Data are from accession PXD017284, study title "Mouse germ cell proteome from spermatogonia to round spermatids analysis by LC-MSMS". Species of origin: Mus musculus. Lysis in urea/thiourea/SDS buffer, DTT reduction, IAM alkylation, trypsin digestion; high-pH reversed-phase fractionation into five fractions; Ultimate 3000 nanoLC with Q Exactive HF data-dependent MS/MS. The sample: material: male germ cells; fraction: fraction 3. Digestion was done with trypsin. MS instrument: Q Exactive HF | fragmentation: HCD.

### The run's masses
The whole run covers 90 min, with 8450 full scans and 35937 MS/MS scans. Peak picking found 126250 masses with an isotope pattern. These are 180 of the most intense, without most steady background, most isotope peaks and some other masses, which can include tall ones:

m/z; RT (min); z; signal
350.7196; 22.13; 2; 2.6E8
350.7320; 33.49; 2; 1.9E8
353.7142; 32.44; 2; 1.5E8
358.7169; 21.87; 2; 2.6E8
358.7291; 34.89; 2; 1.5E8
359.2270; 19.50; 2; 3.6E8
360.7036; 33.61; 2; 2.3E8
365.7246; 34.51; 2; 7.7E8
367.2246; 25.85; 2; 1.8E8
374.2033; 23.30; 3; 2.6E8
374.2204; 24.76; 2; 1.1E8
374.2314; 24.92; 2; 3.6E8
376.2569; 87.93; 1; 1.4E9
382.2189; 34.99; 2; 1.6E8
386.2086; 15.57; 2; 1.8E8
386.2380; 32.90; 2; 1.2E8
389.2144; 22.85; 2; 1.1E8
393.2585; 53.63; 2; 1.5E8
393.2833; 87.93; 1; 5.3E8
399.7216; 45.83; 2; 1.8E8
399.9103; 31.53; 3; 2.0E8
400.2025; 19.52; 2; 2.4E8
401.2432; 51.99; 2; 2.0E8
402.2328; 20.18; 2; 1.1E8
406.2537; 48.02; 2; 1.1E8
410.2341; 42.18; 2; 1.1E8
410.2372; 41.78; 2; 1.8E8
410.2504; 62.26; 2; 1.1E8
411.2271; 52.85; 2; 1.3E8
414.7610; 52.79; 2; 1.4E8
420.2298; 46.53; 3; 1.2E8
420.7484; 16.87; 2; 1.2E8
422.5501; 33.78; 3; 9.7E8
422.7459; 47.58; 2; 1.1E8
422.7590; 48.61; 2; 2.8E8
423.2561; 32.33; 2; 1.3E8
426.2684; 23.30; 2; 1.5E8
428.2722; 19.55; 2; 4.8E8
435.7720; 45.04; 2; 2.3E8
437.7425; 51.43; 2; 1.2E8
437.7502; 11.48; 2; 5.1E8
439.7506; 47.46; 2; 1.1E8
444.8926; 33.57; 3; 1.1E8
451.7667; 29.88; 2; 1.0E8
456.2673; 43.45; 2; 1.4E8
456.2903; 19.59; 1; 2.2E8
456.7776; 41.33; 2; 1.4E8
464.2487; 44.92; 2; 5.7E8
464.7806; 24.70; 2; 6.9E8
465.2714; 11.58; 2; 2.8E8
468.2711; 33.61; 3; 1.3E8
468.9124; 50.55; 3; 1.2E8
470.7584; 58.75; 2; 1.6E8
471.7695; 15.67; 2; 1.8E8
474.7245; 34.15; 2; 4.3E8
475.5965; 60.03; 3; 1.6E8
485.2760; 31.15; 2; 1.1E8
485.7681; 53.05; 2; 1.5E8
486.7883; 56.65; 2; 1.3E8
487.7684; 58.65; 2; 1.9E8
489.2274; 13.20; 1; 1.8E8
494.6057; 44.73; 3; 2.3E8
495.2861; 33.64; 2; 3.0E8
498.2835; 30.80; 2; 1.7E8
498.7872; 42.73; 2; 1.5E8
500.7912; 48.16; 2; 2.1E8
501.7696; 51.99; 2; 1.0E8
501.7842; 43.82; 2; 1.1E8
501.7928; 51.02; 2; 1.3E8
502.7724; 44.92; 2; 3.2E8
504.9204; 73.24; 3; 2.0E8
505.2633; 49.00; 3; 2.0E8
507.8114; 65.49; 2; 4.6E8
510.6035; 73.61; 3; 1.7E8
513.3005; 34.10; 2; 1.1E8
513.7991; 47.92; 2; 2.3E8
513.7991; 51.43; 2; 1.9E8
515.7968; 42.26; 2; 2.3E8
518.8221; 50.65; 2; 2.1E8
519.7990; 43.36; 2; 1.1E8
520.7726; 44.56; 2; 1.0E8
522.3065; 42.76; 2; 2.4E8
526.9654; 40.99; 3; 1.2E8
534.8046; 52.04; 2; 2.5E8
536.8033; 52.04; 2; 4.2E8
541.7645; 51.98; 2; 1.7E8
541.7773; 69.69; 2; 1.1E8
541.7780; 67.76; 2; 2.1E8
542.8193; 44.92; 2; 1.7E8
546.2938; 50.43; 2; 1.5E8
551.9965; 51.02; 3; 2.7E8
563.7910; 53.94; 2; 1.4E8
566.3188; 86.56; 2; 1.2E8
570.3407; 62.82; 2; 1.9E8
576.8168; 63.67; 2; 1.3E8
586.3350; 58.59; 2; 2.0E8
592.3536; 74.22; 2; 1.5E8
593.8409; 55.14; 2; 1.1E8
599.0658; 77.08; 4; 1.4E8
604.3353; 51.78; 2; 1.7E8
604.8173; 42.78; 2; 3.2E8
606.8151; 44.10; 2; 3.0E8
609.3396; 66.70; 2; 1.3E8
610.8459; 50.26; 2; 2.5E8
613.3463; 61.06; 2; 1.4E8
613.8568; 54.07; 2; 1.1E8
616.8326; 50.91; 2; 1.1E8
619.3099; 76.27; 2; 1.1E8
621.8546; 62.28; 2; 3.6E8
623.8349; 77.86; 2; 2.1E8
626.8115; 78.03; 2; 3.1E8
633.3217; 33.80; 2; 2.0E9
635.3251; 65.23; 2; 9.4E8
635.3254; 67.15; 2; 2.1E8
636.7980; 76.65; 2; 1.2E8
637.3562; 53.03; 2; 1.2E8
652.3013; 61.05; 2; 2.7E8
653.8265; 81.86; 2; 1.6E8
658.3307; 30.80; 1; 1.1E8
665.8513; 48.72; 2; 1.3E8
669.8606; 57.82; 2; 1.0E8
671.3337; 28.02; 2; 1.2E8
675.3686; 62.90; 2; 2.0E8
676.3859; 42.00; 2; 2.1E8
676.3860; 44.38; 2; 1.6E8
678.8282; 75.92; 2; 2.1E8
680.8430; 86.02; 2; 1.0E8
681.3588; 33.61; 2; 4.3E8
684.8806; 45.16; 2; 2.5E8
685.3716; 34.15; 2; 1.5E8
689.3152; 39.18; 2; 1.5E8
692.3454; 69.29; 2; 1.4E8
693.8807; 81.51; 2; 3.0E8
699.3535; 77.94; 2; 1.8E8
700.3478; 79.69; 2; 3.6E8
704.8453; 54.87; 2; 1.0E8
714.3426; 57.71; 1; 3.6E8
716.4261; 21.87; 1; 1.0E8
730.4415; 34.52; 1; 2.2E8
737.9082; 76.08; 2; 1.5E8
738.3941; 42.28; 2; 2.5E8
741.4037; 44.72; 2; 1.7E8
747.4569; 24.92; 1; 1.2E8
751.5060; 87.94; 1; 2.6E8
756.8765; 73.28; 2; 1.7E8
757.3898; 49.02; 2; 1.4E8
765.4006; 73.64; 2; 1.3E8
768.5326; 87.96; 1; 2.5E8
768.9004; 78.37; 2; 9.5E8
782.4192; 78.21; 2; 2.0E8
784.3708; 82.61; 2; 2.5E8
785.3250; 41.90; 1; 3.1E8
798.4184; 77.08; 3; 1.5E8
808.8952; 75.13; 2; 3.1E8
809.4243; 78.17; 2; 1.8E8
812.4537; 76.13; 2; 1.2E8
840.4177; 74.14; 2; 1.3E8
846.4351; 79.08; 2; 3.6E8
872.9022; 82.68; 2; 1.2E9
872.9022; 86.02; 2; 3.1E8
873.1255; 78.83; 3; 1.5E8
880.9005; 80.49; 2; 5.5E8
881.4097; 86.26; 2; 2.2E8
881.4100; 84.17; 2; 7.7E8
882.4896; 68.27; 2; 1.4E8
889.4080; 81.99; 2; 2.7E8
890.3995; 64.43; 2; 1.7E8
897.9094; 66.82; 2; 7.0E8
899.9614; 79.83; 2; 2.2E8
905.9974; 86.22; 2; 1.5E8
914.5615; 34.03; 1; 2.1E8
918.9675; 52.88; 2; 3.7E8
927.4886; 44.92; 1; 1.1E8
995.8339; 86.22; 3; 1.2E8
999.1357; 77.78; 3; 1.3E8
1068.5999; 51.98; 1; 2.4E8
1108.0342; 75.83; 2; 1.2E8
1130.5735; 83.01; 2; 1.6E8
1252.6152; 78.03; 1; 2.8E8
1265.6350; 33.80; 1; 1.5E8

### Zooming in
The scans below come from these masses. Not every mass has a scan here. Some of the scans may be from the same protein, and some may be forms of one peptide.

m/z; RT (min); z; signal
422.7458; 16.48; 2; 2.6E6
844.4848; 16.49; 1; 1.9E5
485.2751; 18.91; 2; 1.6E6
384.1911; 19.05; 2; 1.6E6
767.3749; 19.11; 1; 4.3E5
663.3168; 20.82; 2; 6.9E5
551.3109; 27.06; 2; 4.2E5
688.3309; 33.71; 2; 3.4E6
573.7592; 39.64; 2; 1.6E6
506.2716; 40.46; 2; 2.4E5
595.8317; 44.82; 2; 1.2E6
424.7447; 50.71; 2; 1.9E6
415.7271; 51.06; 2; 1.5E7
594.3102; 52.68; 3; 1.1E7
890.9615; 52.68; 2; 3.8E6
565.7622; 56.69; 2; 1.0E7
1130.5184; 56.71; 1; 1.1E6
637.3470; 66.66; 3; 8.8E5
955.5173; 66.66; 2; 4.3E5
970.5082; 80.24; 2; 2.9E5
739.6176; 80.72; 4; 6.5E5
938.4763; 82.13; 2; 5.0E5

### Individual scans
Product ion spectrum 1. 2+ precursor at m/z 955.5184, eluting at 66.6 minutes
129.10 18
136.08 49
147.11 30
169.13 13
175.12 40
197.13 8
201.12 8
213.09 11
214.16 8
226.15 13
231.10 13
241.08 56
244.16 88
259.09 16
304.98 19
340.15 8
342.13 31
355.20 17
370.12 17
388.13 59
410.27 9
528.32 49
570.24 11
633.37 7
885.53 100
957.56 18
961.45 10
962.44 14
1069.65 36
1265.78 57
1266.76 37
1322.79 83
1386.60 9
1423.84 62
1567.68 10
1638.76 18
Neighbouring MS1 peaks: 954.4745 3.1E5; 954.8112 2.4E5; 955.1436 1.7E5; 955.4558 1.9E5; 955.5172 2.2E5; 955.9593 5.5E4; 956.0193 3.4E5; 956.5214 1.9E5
Ions assigned:
175.12  y1
528.32  y4
885.53  y7
1069.65  y9
1265.78  y11
1322.79  y12
1423.84  y13
259.09  b2
388.13  b3
241.08  b2-H2O
370.12  b3-H2O
570.24  b5-H2O
231.10  a2
169.13  PV-CO internal
197.13  PV internal
201.12  VT internal
355.20  VTGP internal
First choice: EEEVTGPVIAPLFPQKR
Chance of being right: 99%
Other contenders: -

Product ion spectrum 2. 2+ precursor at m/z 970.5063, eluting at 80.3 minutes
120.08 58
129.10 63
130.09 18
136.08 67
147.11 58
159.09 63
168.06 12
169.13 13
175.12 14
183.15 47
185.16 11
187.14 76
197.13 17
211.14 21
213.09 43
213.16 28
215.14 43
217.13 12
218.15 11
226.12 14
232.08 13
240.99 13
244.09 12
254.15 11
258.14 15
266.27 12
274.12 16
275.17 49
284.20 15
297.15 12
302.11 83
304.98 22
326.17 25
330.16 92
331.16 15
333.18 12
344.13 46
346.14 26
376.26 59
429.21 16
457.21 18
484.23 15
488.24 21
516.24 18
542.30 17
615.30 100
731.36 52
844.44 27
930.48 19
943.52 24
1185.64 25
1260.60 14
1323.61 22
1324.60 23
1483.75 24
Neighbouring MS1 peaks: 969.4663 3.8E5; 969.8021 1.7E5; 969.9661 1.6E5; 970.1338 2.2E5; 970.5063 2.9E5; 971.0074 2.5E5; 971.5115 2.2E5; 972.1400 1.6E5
Ions assigned:
147.11  y1
218.15  y2
333.18  y3
731.36  y7
844.44  y8
943.52  y9
1185.64  y11
211.14  b2
326.17  b3
457.21  b4
129.10  y1-H2O
130.09  y1-NH3
183.15  a2
429.21  a4
344.13  PDM internal
First choice: LPDMLNAEIVLGNVQN(deam)AK
Chance of being right: 75%
Other contenders: LPDMLNAEIVLGN(deam)VQNAK - 20%
Same sequence; the site is what is uncertain.

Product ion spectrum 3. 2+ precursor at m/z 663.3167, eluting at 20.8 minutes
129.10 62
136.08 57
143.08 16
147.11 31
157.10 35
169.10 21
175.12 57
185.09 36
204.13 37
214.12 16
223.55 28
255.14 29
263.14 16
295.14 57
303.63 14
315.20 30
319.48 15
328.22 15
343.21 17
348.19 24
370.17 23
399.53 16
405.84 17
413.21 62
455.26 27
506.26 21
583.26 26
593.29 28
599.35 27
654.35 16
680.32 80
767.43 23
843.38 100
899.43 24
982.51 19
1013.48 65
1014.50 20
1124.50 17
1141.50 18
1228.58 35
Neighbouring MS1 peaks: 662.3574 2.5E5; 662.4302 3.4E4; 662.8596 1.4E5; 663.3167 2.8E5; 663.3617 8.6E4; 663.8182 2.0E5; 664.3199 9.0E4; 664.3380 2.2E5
Ions assigned:
147.11  y1
204.13  y2
348.19  y4
506.26  y6
593.29  y7
680.32  y8
843.38  y9
1013.48  y11
1228.58  y13
185.09  b2
370.17  b4
129.10  y1-H2O
1124.50  y12-NH3
295.14  b3-H2O
157.10  a2
136.08  immonium Y
First choice: PSQGLYSSSAGSGK
Chance of being right: 99%
Other contenders: -

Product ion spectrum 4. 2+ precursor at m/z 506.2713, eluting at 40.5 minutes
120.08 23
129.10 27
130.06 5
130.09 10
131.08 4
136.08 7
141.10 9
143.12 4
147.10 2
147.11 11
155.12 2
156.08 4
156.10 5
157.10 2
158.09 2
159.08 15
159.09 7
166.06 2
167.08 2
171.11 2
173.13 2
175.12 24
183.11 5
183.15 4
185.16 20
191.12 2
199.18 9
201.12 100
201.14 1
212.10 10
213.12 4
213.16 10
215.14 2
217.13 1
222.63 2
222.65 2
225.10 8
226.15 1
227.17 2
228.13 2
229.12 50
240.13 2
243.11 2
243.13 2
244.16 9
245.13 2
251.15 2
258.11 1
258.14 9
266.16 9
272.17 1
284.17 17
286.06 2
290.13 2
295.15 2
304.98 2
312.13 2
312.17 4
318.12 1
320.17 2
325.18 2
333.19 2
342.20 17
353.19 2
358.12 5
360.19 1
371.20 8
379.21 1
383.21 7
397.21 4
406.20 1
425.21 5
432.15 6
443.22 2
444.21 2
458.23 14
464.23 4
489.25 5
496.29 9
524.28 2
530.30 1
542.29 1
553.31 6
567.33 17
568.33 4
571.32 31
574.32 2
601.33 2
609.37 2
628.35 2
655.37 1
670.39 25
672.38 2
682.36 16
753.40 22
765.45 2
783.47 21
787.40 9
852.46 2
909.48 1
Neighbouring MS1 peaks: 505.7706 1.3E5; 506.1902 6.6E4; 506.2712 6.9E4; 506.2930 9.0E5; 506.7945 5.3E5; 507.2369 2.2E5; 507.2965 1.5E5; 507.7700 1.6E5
Ions assigned: -
First choice: unidentified
A peptide near this m/z would explain some peaks: DILVLSSHK (2+), giving y1 147.11, b2 229.12, y2 284.17, b3 342.20, y3 371.20, y4 458.23, y5 571.32, y6 670.39, y7 783.47

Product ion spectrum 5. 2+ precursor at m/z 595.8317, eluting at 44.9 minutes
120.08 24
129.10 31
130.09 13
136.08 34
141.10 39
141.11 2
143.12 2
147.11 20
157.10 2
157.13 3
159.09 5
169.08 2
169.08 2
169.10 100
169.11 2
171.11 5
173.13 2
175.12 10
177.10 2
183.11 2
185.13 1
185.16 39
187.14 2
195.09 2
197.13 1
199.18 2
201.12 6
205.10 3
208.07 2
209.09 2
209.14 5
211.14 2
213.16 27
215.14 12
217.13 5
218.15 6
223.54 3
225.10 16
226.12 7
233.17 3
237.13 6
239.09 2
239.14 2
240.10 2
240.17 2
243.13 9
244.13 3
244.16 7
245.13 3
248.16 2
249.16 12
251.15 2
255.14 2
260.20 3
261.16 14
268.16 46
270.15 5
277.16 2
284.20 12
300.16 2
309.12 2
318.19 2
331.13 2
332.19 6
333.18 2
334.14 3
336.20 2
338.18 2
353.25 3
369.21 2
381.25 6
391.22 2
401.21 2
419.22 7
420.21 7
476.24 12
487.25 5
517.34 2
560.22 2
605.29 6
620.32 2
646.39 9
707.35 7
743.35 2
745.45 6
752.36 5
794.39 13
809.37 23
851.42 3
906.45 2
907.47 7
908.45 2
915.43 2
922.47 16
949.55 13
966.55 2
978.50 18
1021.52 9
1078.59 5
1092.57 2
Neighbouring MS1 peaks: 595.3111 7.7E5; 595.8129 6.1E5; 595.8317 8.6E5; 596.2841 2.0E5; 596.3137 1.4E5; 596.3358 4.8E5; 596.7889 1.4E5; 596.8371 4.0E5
Ions assigned:
147.11  y1
218.15  y2
333.18  y3
420.21  y4
620.32  y6
707.35  y7
794.39  y8
907.47  y9
978.50  y10
213.16  b2
284.20  b3
129.10  y1-H2O
130.09  y1-NH3
201.12  y2-NH3
185.16  a2
First choice: IVALSSSLSN(deam)AK
Chance of being right: 70%
Other contenders: -

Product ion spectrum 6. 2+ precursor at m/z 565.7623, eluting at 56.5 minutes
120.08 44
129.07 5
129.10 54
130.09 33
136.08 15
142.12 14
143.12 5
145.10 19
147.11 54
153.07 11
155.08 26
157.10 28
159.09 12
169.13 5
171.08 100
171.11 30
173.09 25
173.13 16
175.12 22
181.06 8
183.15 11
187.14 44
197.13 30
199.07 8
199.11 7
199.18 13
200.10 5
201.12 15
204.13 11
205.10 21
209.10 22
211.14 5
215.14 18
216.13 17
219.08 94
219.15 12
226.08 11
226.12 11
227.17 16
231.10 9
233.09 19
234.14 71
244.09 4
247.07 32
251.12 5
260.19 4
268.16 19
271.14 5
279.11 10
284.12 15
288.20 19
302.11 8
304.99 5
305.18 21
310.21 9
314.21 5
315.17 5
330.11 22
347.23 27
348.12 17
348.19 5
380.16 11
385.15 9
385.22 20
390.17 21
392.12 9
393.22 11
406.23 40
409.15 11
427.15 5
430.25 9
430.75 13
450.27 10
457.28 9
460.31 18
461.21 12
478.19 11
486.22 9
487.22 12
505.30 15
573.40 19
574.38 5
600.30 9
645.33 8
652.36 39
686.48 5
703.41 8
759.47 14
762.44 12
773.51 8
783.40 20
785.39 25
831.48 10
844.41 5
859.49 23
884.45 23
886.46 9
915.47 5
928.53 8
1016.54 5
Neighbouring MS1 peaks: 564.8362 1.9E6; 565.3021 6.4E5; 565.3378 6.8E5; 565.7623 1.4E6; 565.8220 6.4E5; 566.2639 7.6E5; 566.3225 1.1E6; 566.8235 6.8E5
Ions assigned:
147.11  y1
234.14  y2
305.18  y3
406.23  y4
505.30  y5
652.36  y6
783.40  y7
884.45  y8
247.07  b2
348.12  b3
129.10  y1-H2O
130.09  y1-NH3
216.13  y2-H2O
330.11  b3-H2O
219.08  a2
348.19  FVT internal
380.16  TMF internal
120.08  immonium F
First choice: DMTMFVTASK
Chance of being right: 99%
Other contenders: -

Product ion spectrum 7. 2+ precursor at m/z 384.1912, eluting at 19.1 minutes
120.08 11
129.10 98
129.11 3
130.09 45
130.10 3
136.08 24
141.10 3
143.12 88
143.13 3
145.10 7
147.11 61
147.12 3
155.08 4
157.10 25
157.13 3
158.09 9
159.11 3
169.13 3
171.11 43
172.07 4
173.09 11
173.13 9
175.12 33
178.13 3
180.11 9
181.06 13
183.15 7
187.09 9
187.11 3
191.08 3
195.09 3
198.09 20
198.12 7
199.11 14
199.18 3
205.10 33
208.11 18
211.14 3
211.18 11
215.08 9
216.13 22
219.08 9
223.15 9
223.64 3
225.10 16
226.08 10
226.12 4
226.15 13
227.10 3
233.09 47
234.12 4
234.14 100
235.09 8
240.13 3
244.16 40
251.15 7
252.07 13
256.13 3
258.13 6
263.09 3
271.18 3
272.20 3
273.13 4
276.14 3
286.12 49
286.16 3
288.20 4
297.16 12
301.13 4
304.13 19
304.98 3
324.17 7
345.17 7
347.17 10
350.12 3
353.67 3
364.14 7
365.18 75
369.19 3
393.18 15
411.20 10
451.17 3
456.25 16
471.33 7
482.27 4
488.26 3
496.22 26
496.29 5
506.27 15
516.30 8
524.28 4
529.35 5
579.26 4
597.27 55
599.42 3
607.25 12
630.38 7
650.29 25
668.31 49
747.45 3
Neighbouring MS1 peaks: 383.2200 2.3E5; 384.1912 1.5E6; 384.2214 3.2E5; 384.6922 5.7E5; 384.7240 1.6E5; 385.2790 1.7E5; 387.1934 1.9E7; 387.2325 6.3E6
Ions assigned:
147.11  y1
234.14  y2
365.18  y3
496.22  y4
597.27  y5
668.31  y6
171.11  b2
129.10  y1-H2O
130.09  y1-NH3
216.13  y2-H2O
347.17  y3-H2O
579.26  y5-H2O
650.29  y6-H2O
143.12  a2
244.16  a3
145.10  AT-CO internal
155.08  AT-H2O internal
173.09  AT internal
191.08  MS-CO internal
205.10  TM-CO internal
215.08  TM-H2O internal
219.08  MS internal
233.09  TM internal
235.09  MM-CO internal
263.09  MM internal
286.12  ATM-H2O internal
304.13  ATM internal
350.12  MMS internal
364.14  TMM internal
451.17  TMMS internal
First choice: VATMMSK
Chance of being right: 99%
Other contenders: -

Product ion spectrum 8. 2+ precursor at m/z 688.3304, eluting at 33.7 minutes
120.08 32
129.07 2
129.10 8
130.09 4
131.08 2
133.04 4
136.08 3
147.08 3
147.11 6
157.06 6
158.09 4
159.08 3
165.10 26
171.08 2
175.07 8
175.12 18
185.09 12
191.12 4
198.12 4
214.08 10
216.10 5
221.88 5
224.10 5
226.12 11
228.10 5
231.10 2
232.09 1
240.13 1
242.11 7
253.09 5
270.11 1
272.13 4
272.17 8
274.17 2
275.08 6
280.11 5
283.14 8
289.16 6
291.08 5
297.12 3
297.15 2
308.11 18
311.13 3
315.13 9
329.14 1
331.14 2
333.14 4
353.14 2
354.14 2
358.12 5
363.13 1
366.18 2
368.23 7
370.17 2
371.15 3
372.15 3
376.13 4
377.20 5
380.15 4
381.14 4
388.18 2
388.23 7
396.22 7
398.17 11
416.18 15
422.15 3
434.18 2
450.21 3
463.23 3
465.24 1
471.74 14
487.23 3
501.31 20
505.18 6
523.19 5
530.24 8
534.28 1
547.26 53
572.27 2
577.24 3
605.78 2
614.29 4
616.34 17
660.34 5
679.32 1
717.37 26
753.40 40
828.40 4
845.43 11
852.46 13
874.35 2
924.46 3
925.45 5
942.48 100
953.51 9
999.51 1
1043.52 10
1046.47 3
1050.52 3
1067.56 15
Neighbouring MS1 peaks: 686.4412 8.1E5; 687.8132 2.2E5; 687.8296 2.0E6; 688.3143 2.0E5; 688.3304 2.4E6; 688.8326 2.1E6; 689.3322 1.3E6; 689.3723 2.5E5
Ions assigned:
175.12  y1
450.21  y4
547.26  y5
660.34  y6
717.37  y7
845.43  y8
942.48  y9
471.74  y9^2
1043.52  y10
175.07  b2
232.09  b3
333.14  b4
434.18  b5
158.09  y1-NH3
530.24  y5-NH3
828.40  y8-NH3
924.46  y9-H2O
925.45  y9-NH3
463.23  y9-NH3^2
157.06  b2-H2O
214.08  b3-H2O
315.13  b4-H2O
416.18  b5-H2O
147.08  a2
679.32  precursor-H2O^2
131.08  GT-CO internal
159.08  GT internal
198.12  PQ-CO internal
224.10  PGS-H2O internal
226.12  PQ internal
242.11  PGS internal
283.14  PQG internal
396.22  PQGL internal
First choice: SSGTTPQGLPGSMR
Chance of being right: 99%
Other contenders: -

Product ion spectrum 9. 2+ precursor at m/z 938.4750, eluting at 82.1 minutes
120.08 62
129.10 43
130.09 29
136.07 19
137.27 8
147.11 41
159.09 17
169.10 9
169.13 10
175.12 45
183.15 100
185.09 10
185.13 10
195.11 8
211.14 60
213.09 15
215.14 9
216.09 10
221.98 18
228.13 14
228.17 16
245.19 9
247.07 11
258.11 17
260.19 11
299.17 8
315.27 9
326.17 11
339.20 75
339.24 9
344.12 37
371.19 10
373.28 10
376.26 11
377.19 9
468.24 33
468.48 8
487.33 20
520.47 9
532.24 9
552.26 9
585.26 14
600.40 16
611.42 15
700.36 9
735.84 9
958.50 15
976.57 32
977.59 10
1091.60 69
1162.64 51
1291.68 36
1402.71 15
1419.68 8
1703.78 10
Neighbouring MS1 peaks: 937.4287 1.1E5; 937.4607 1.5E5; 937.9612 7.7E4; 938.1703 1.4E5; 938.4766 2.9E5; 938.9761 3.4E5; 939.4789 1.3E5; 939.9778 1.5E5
Ions assigned:
147.11  y1
260.19  y2
373.28  y3
487.33  y4
600.40  y5
976.57  y9
1091.60  y10
1162.64  y11
1291.68  y12
247.07  b2
344.12  b3
585.26  b5
129.10  y1-H2O
130.09  y1-NH3
1402.71  y13-NH3
299.17  ALN internal
371.19  LQE internal
468.24  PLQE internal
120.08  immonium F
First choice: MDPLQEAN(deam)GTFALNLLK
Chance of being right: 99%
Other contenders: -

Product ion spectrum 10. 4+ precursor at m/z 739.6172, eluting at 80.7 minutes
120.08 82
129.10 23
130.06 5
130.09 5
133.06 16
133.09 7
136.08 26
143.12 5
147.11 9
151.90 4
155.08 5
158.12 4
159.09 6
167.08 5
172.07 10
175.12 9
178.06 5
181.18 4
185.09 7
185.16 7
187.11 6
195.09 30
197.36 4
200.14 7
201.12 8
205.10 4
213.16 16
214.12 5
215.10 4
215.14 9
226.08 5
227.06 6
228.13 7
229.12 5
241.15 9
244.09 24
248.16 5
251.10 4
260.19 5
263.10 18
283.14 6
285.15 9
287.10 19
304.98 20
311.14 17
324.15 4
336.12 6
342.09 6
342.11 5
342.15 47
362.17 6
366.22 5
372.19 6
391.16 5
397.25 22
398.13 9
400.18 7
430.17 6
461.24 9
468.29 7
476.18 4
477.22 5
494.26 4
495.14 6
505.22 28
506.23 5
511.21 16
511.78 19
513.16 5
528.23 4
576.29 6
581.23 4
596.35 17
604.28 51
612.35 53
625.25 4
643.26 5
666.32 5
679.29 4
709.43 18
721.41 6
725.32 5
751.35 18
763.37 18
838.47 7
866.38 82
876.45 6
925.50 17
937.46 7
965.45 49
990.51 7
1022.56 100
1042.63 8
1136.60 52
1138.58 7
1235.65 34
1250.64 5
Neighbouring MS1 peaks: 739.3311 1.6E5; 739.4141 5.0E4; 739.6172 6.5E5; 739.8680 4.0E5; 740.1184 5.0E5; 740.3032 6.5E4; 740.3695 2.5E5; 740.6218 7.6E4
Ions assigned:
147.11  y1
260.19  y2
397.25  y3
468.29  y4
596.35  y5
709.43  y6
838.47  y7
925.50  y8
1022.56  y9
511.78  y9^2
1136.60  y10
195.09  b2
342.15  b3
505.22  b4
604.28  b5
751.35  b6
866.38  b7
965.45  b8
129.10  y1-H2O
130.09  y1-NH3
324.15  b3-H2O
477.22  a4
576.29  a5
937.46  a8
167.08  PS-H2O internal
172.07  GN internal
185.09  PS internal
185.16  VL-CO internal
187.11  DV-CO internal
200.14  NI-CO internal
201.12  LD-CO internal
213.16  VL internal
214.12  VN internal
215.10  DV internal
228.13  NI internal
229.12  LD internal
244.09  DQ internal
263.10  FD internal
283.14  FY-CO internal
285.15  GNI internal
287.10  DGN internal
311.14  FY internal
362.17  VFD internal
400.18  DGNI internal
461.24  VFDV internal
120.08  immonium F
136.08  immonium Y
First choice: GHFYVFDVLDQDGNIVNPSEIQAHLK
Chance of being right: 99%
Other contenders: -

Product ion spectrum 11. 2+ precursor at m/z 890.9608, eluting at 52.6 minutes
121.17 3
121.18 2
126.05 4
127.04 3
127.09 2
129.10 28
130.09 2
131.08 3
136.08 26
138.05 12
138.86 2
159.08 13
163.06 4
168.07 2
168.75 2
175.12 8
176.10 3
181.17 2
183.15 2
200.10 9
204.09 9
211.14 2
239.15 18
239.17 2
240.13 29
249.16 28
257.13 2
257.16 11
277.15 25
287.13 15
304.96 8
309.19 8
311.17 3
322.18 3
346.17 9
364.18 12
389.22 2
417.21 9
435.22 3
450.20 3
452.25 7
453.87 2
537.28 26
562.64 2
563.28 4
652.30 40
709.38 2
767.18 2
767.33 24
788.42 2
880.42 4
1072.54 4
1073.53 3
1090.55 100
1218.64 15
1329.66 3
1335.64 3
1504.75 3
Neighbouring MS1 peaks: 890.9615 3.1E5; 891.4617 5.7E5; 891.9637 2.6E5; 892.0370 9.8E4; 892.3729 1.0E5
Ions assigned:
175.12  y1
322.18  y2
537.28  y4
652.30  y5
767.33  y6
880.42  y7
1090.55  y9
1218.64  y10
709.38  y12^2
1504.75  y13
277.15  b2
364.18  b3
435.22  b4
563.28  b5
788.42  b7
1072.54  y9-H2O
1073.53  y9-NH3
1329.66  y11-NH3
346.17  b3-H2O
417.21  b4-H2O
249.16  a2
131.08  SA-CO internal
159.08  SA internal
183.15  PL-CO internal
200.10  AQ internal
211.14  PL internal
257.16  QK internal
287.13  SAQ internal
136.08  immonium Y
First choice: YLSAQKPLLN(deam)DSQFR
Chance of being right: 99%
Other contenders: -

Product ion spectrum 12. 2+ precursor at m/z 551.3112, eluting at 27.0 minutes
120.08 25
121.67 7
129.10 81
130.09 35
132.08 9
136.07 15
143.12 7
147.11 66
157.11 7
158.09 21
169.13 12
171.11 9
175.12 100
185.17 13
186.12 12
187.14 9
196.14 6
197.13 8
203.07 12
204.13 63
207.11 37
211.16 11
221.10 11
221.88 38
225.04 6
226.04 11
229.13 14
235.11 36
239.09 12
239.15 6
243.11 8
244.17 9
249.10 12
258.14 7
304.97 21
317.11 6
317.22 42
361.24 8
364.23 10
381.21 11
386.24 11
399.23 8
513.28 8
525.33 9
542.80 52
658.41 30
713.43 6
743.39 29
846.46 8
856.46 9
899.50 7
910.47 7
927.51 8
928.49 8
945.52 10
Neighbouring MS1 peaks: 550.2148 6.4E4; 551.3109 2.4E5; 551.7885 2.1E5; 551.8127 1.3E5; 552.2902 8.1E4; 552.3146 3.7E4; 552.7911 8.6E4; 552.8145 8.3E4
Ions assigned:
175.12  y1
846.46  y7
945.52  y8
513.28  b4
743.39  b6
856.46  b7
927.51  b8
157.11  y1-H2O
158.09  y1-NH3
229.13  y2-NH3
928.49  y8-NH3
239.15  b2-NH3
910.47  b8-NH3
542.80  precursor-NH3^2
First choice: RVQEVMIAR
Chance of being right: 99%
Other contenders: -

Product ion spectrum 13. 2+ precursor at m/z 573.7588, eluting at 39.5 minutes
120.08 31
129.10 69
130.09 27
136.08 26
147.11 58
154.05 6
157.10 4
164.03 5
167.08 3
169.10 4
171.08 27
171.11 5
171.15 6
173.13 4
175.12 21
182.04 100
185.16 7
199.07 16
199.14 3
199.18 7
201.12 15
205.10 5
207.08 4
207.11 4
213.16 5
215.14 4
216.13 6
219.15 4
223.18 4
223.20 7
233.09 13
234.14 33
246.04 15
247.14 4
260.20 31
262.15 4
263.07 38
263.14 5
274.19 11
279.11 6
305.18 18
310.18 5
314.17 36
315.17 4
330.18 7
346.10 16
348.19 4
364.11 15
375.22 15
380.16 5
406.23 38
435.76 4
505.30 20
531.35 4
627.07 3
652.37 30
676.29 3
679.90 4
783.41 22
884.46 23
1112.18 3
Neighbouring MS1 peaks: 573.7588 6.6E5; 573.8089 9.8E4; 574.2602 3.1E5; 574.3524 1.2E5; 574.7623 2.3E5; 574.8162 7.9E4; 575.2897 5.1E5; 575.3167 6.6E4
Compared with scan 6, this peptide measures about 15.99 Da heavier. The peaks in common include scan 6's y1, y2, y3, y4, y5, y6, y7 and y8. Shifted by that mass: scan 6's b2 to 263.07, b3 to 364.11.
Ions assigned:
147.11  y1
234.14  y2
305.18  y3
406.23  y4
505.30  y5
652.37  y6
783.41  y7
884.46  y8
263.07  b2
364.11  b3
129.10  y1-H2O
130.09  y1-NH3
216.13  y2-H2O
199.07  b2-CH4SO
346.10  b3-H2O
173.13  VT-CO internal
201.12  VT internal
205.10  TM-CO internal
219.15  FV-CO internal
233.09  TM internal
247.14  FV internal
279.11  MF internal
330.18  FVT-H2O internal
348.19  FVT internal
380.16  TMF internal
120.08  immonium F
First choice: DM(ox)TMFVTASK
Chance of being right: 99%
Other contenders: -

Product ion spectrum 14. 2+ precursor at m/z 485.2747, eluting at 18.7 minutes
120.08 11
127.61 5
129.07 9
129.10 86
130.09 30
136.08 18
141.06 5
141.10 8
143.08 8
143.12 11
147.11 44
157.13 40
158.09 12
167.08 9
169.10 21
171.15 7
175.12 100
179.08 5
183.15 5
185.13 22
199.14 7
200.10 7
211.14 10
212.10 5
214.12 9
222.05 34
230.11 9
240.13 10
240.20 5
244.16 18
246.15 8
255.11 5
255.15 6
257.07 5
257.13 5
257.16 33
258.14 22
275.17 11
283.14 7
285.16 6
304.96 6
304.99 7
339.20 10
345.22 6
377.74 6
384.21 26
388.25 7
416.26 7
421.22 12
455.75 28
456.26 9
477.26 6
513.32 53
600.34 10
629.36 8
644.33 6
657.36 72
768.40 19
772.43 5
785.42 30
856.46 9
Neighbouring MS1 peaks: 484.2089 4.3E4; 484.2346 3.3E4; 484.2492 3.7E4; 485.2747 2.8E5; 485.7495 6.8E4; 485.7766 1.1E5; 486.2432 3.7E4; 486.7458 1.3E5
Ions assigned:
175.12  y1
246.15  y2
345.22  y3
416.26  y4
513.32  y5
257.16  y5^2
600.34  y6
657.36  y7
785.42  y8
856.46  y9
185.13  b2
158.09  y1-NH3
768.40  y8-NH3
384.21  y8-H2O^2
157.13  a2
141.10  PA-CO internal
169.10  PA internal
200.10  AQ internal
339.20  PAVA internal
First choice: LAQGSPAVAR
Chance of being right: 99%
Other contenders: -

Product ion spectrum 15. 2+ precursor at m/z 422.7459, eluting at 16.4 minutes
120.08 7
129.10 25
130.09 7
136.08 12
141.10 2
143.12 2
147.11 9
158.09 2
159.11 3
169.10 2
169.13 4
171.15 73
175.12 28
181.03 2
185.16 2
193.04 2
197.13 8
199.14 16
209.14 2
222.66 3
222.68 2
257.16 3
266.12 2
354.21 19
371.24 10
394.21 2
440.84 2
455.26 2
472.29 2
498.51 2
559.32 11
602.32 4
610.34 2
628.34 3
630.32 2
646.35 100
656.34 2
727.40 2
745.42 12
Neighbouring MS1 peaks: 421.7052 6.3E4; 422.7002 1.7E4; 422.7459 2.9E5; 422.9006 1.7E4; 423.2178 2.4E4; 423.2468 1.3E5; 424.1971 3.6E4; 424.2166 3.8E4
Ions assigned:
175.12  y1
371.24  y3
472.29  y4
559.32  y5
646.35  y6
745.42  y7
199.14  b2
158.09  y1-NH3
257.16  y2-NH3
354.21  y3-NH3
455.26  y4-NH3
628.34  y6-H2O
727.40  y7-H2O
171.15  a2
169.13  PV-CO internal
197.13  PV internal
First choice: VVSSTPVR
Chance of being right: 99%
Other contenders: -

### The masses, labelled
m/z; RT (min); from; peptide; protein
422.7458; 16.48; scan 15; VVSSTPVR; Gtse1
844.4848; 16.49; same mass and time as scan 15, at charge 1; VVSSTPVR; Gtse1
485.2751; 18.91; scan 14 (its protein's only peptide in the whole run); LAQGSPAVAR; Sh3pxd2a (rests on one peptide)
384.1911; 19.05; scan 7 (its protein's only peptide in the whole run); VATMMSK; Fbxo30 (rests on one peptide)
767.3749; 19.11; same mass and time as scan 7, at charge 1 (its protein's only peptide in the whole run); VATMMSK; Fbxo30 (rests on one peptide)
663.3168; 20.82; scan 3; PSQGLYSSSAGSGK; Ubr5
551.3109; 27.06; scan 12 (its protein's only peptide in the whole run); RVQEVMIAR; Ticrr (rests on one peptide)
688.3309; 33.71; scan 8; SSGTTPQGLPGSMR; Gtse1
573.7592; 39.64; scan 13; DM(ox)TMFVTASK; Eif3i
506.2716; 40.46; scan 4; unknown; -
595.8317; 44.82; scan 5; IVALSSSLSN(deam)AK (uncertain); Snrnp200, if the peptide is right
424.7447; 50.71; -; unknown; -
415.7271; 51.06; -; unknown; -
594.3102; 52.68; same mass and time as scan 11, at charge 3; YLSAQKPLLN(deam)DSQFR; Cpt2
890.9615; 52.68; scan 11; YLSAQKPLLN(deam)DSQFR; Cpt2
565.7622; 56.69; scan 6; DMTMFVTASK; Eif3i
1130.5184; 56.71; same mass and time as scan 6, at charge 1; DMTMFVTASK; Eif3i
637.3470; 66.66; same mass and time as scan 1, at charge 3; EEEVTGPVIAPLFPQKR; Snrnp200
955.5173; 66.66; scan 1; EEEVTGPVIAPLFPQKR; Snrnp200
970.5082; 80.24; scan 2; LPDMLNAEIVLGNVQN(deam)AK (site uncertain); Snrnp200
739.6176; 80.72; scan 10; GHFYVFDVLDQDGNIVNPSEIQAHLK; Cpt2
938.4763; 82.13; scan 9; MDPLQEAN(deam)GTFALNLLK; Serpinb6

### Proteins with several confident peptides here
- Scans 1 and 2: 2 peptides of U5 small nuclear ribonucleoprotein 200 kDa helicase (Snrnp200, Q6P4T2). These scans cover residues 897-914 and 2044-2060 of its 2136 residues. Scan 5 may belong here too.
- Scans 8 and 15: 2 peptides of G2 and S phase-expressed protein 1 (Gtse1, Q8R080). These scans cover residues 483-490 and 492-505 of its 741 residues.
- Scans 10 and 11: 2 peptides of Carnitine O-palmitoyltransferase 2, mitochondrial (Cpt2, P52825). These scans cover residues 64-78 and 249-274 of its 658 residues.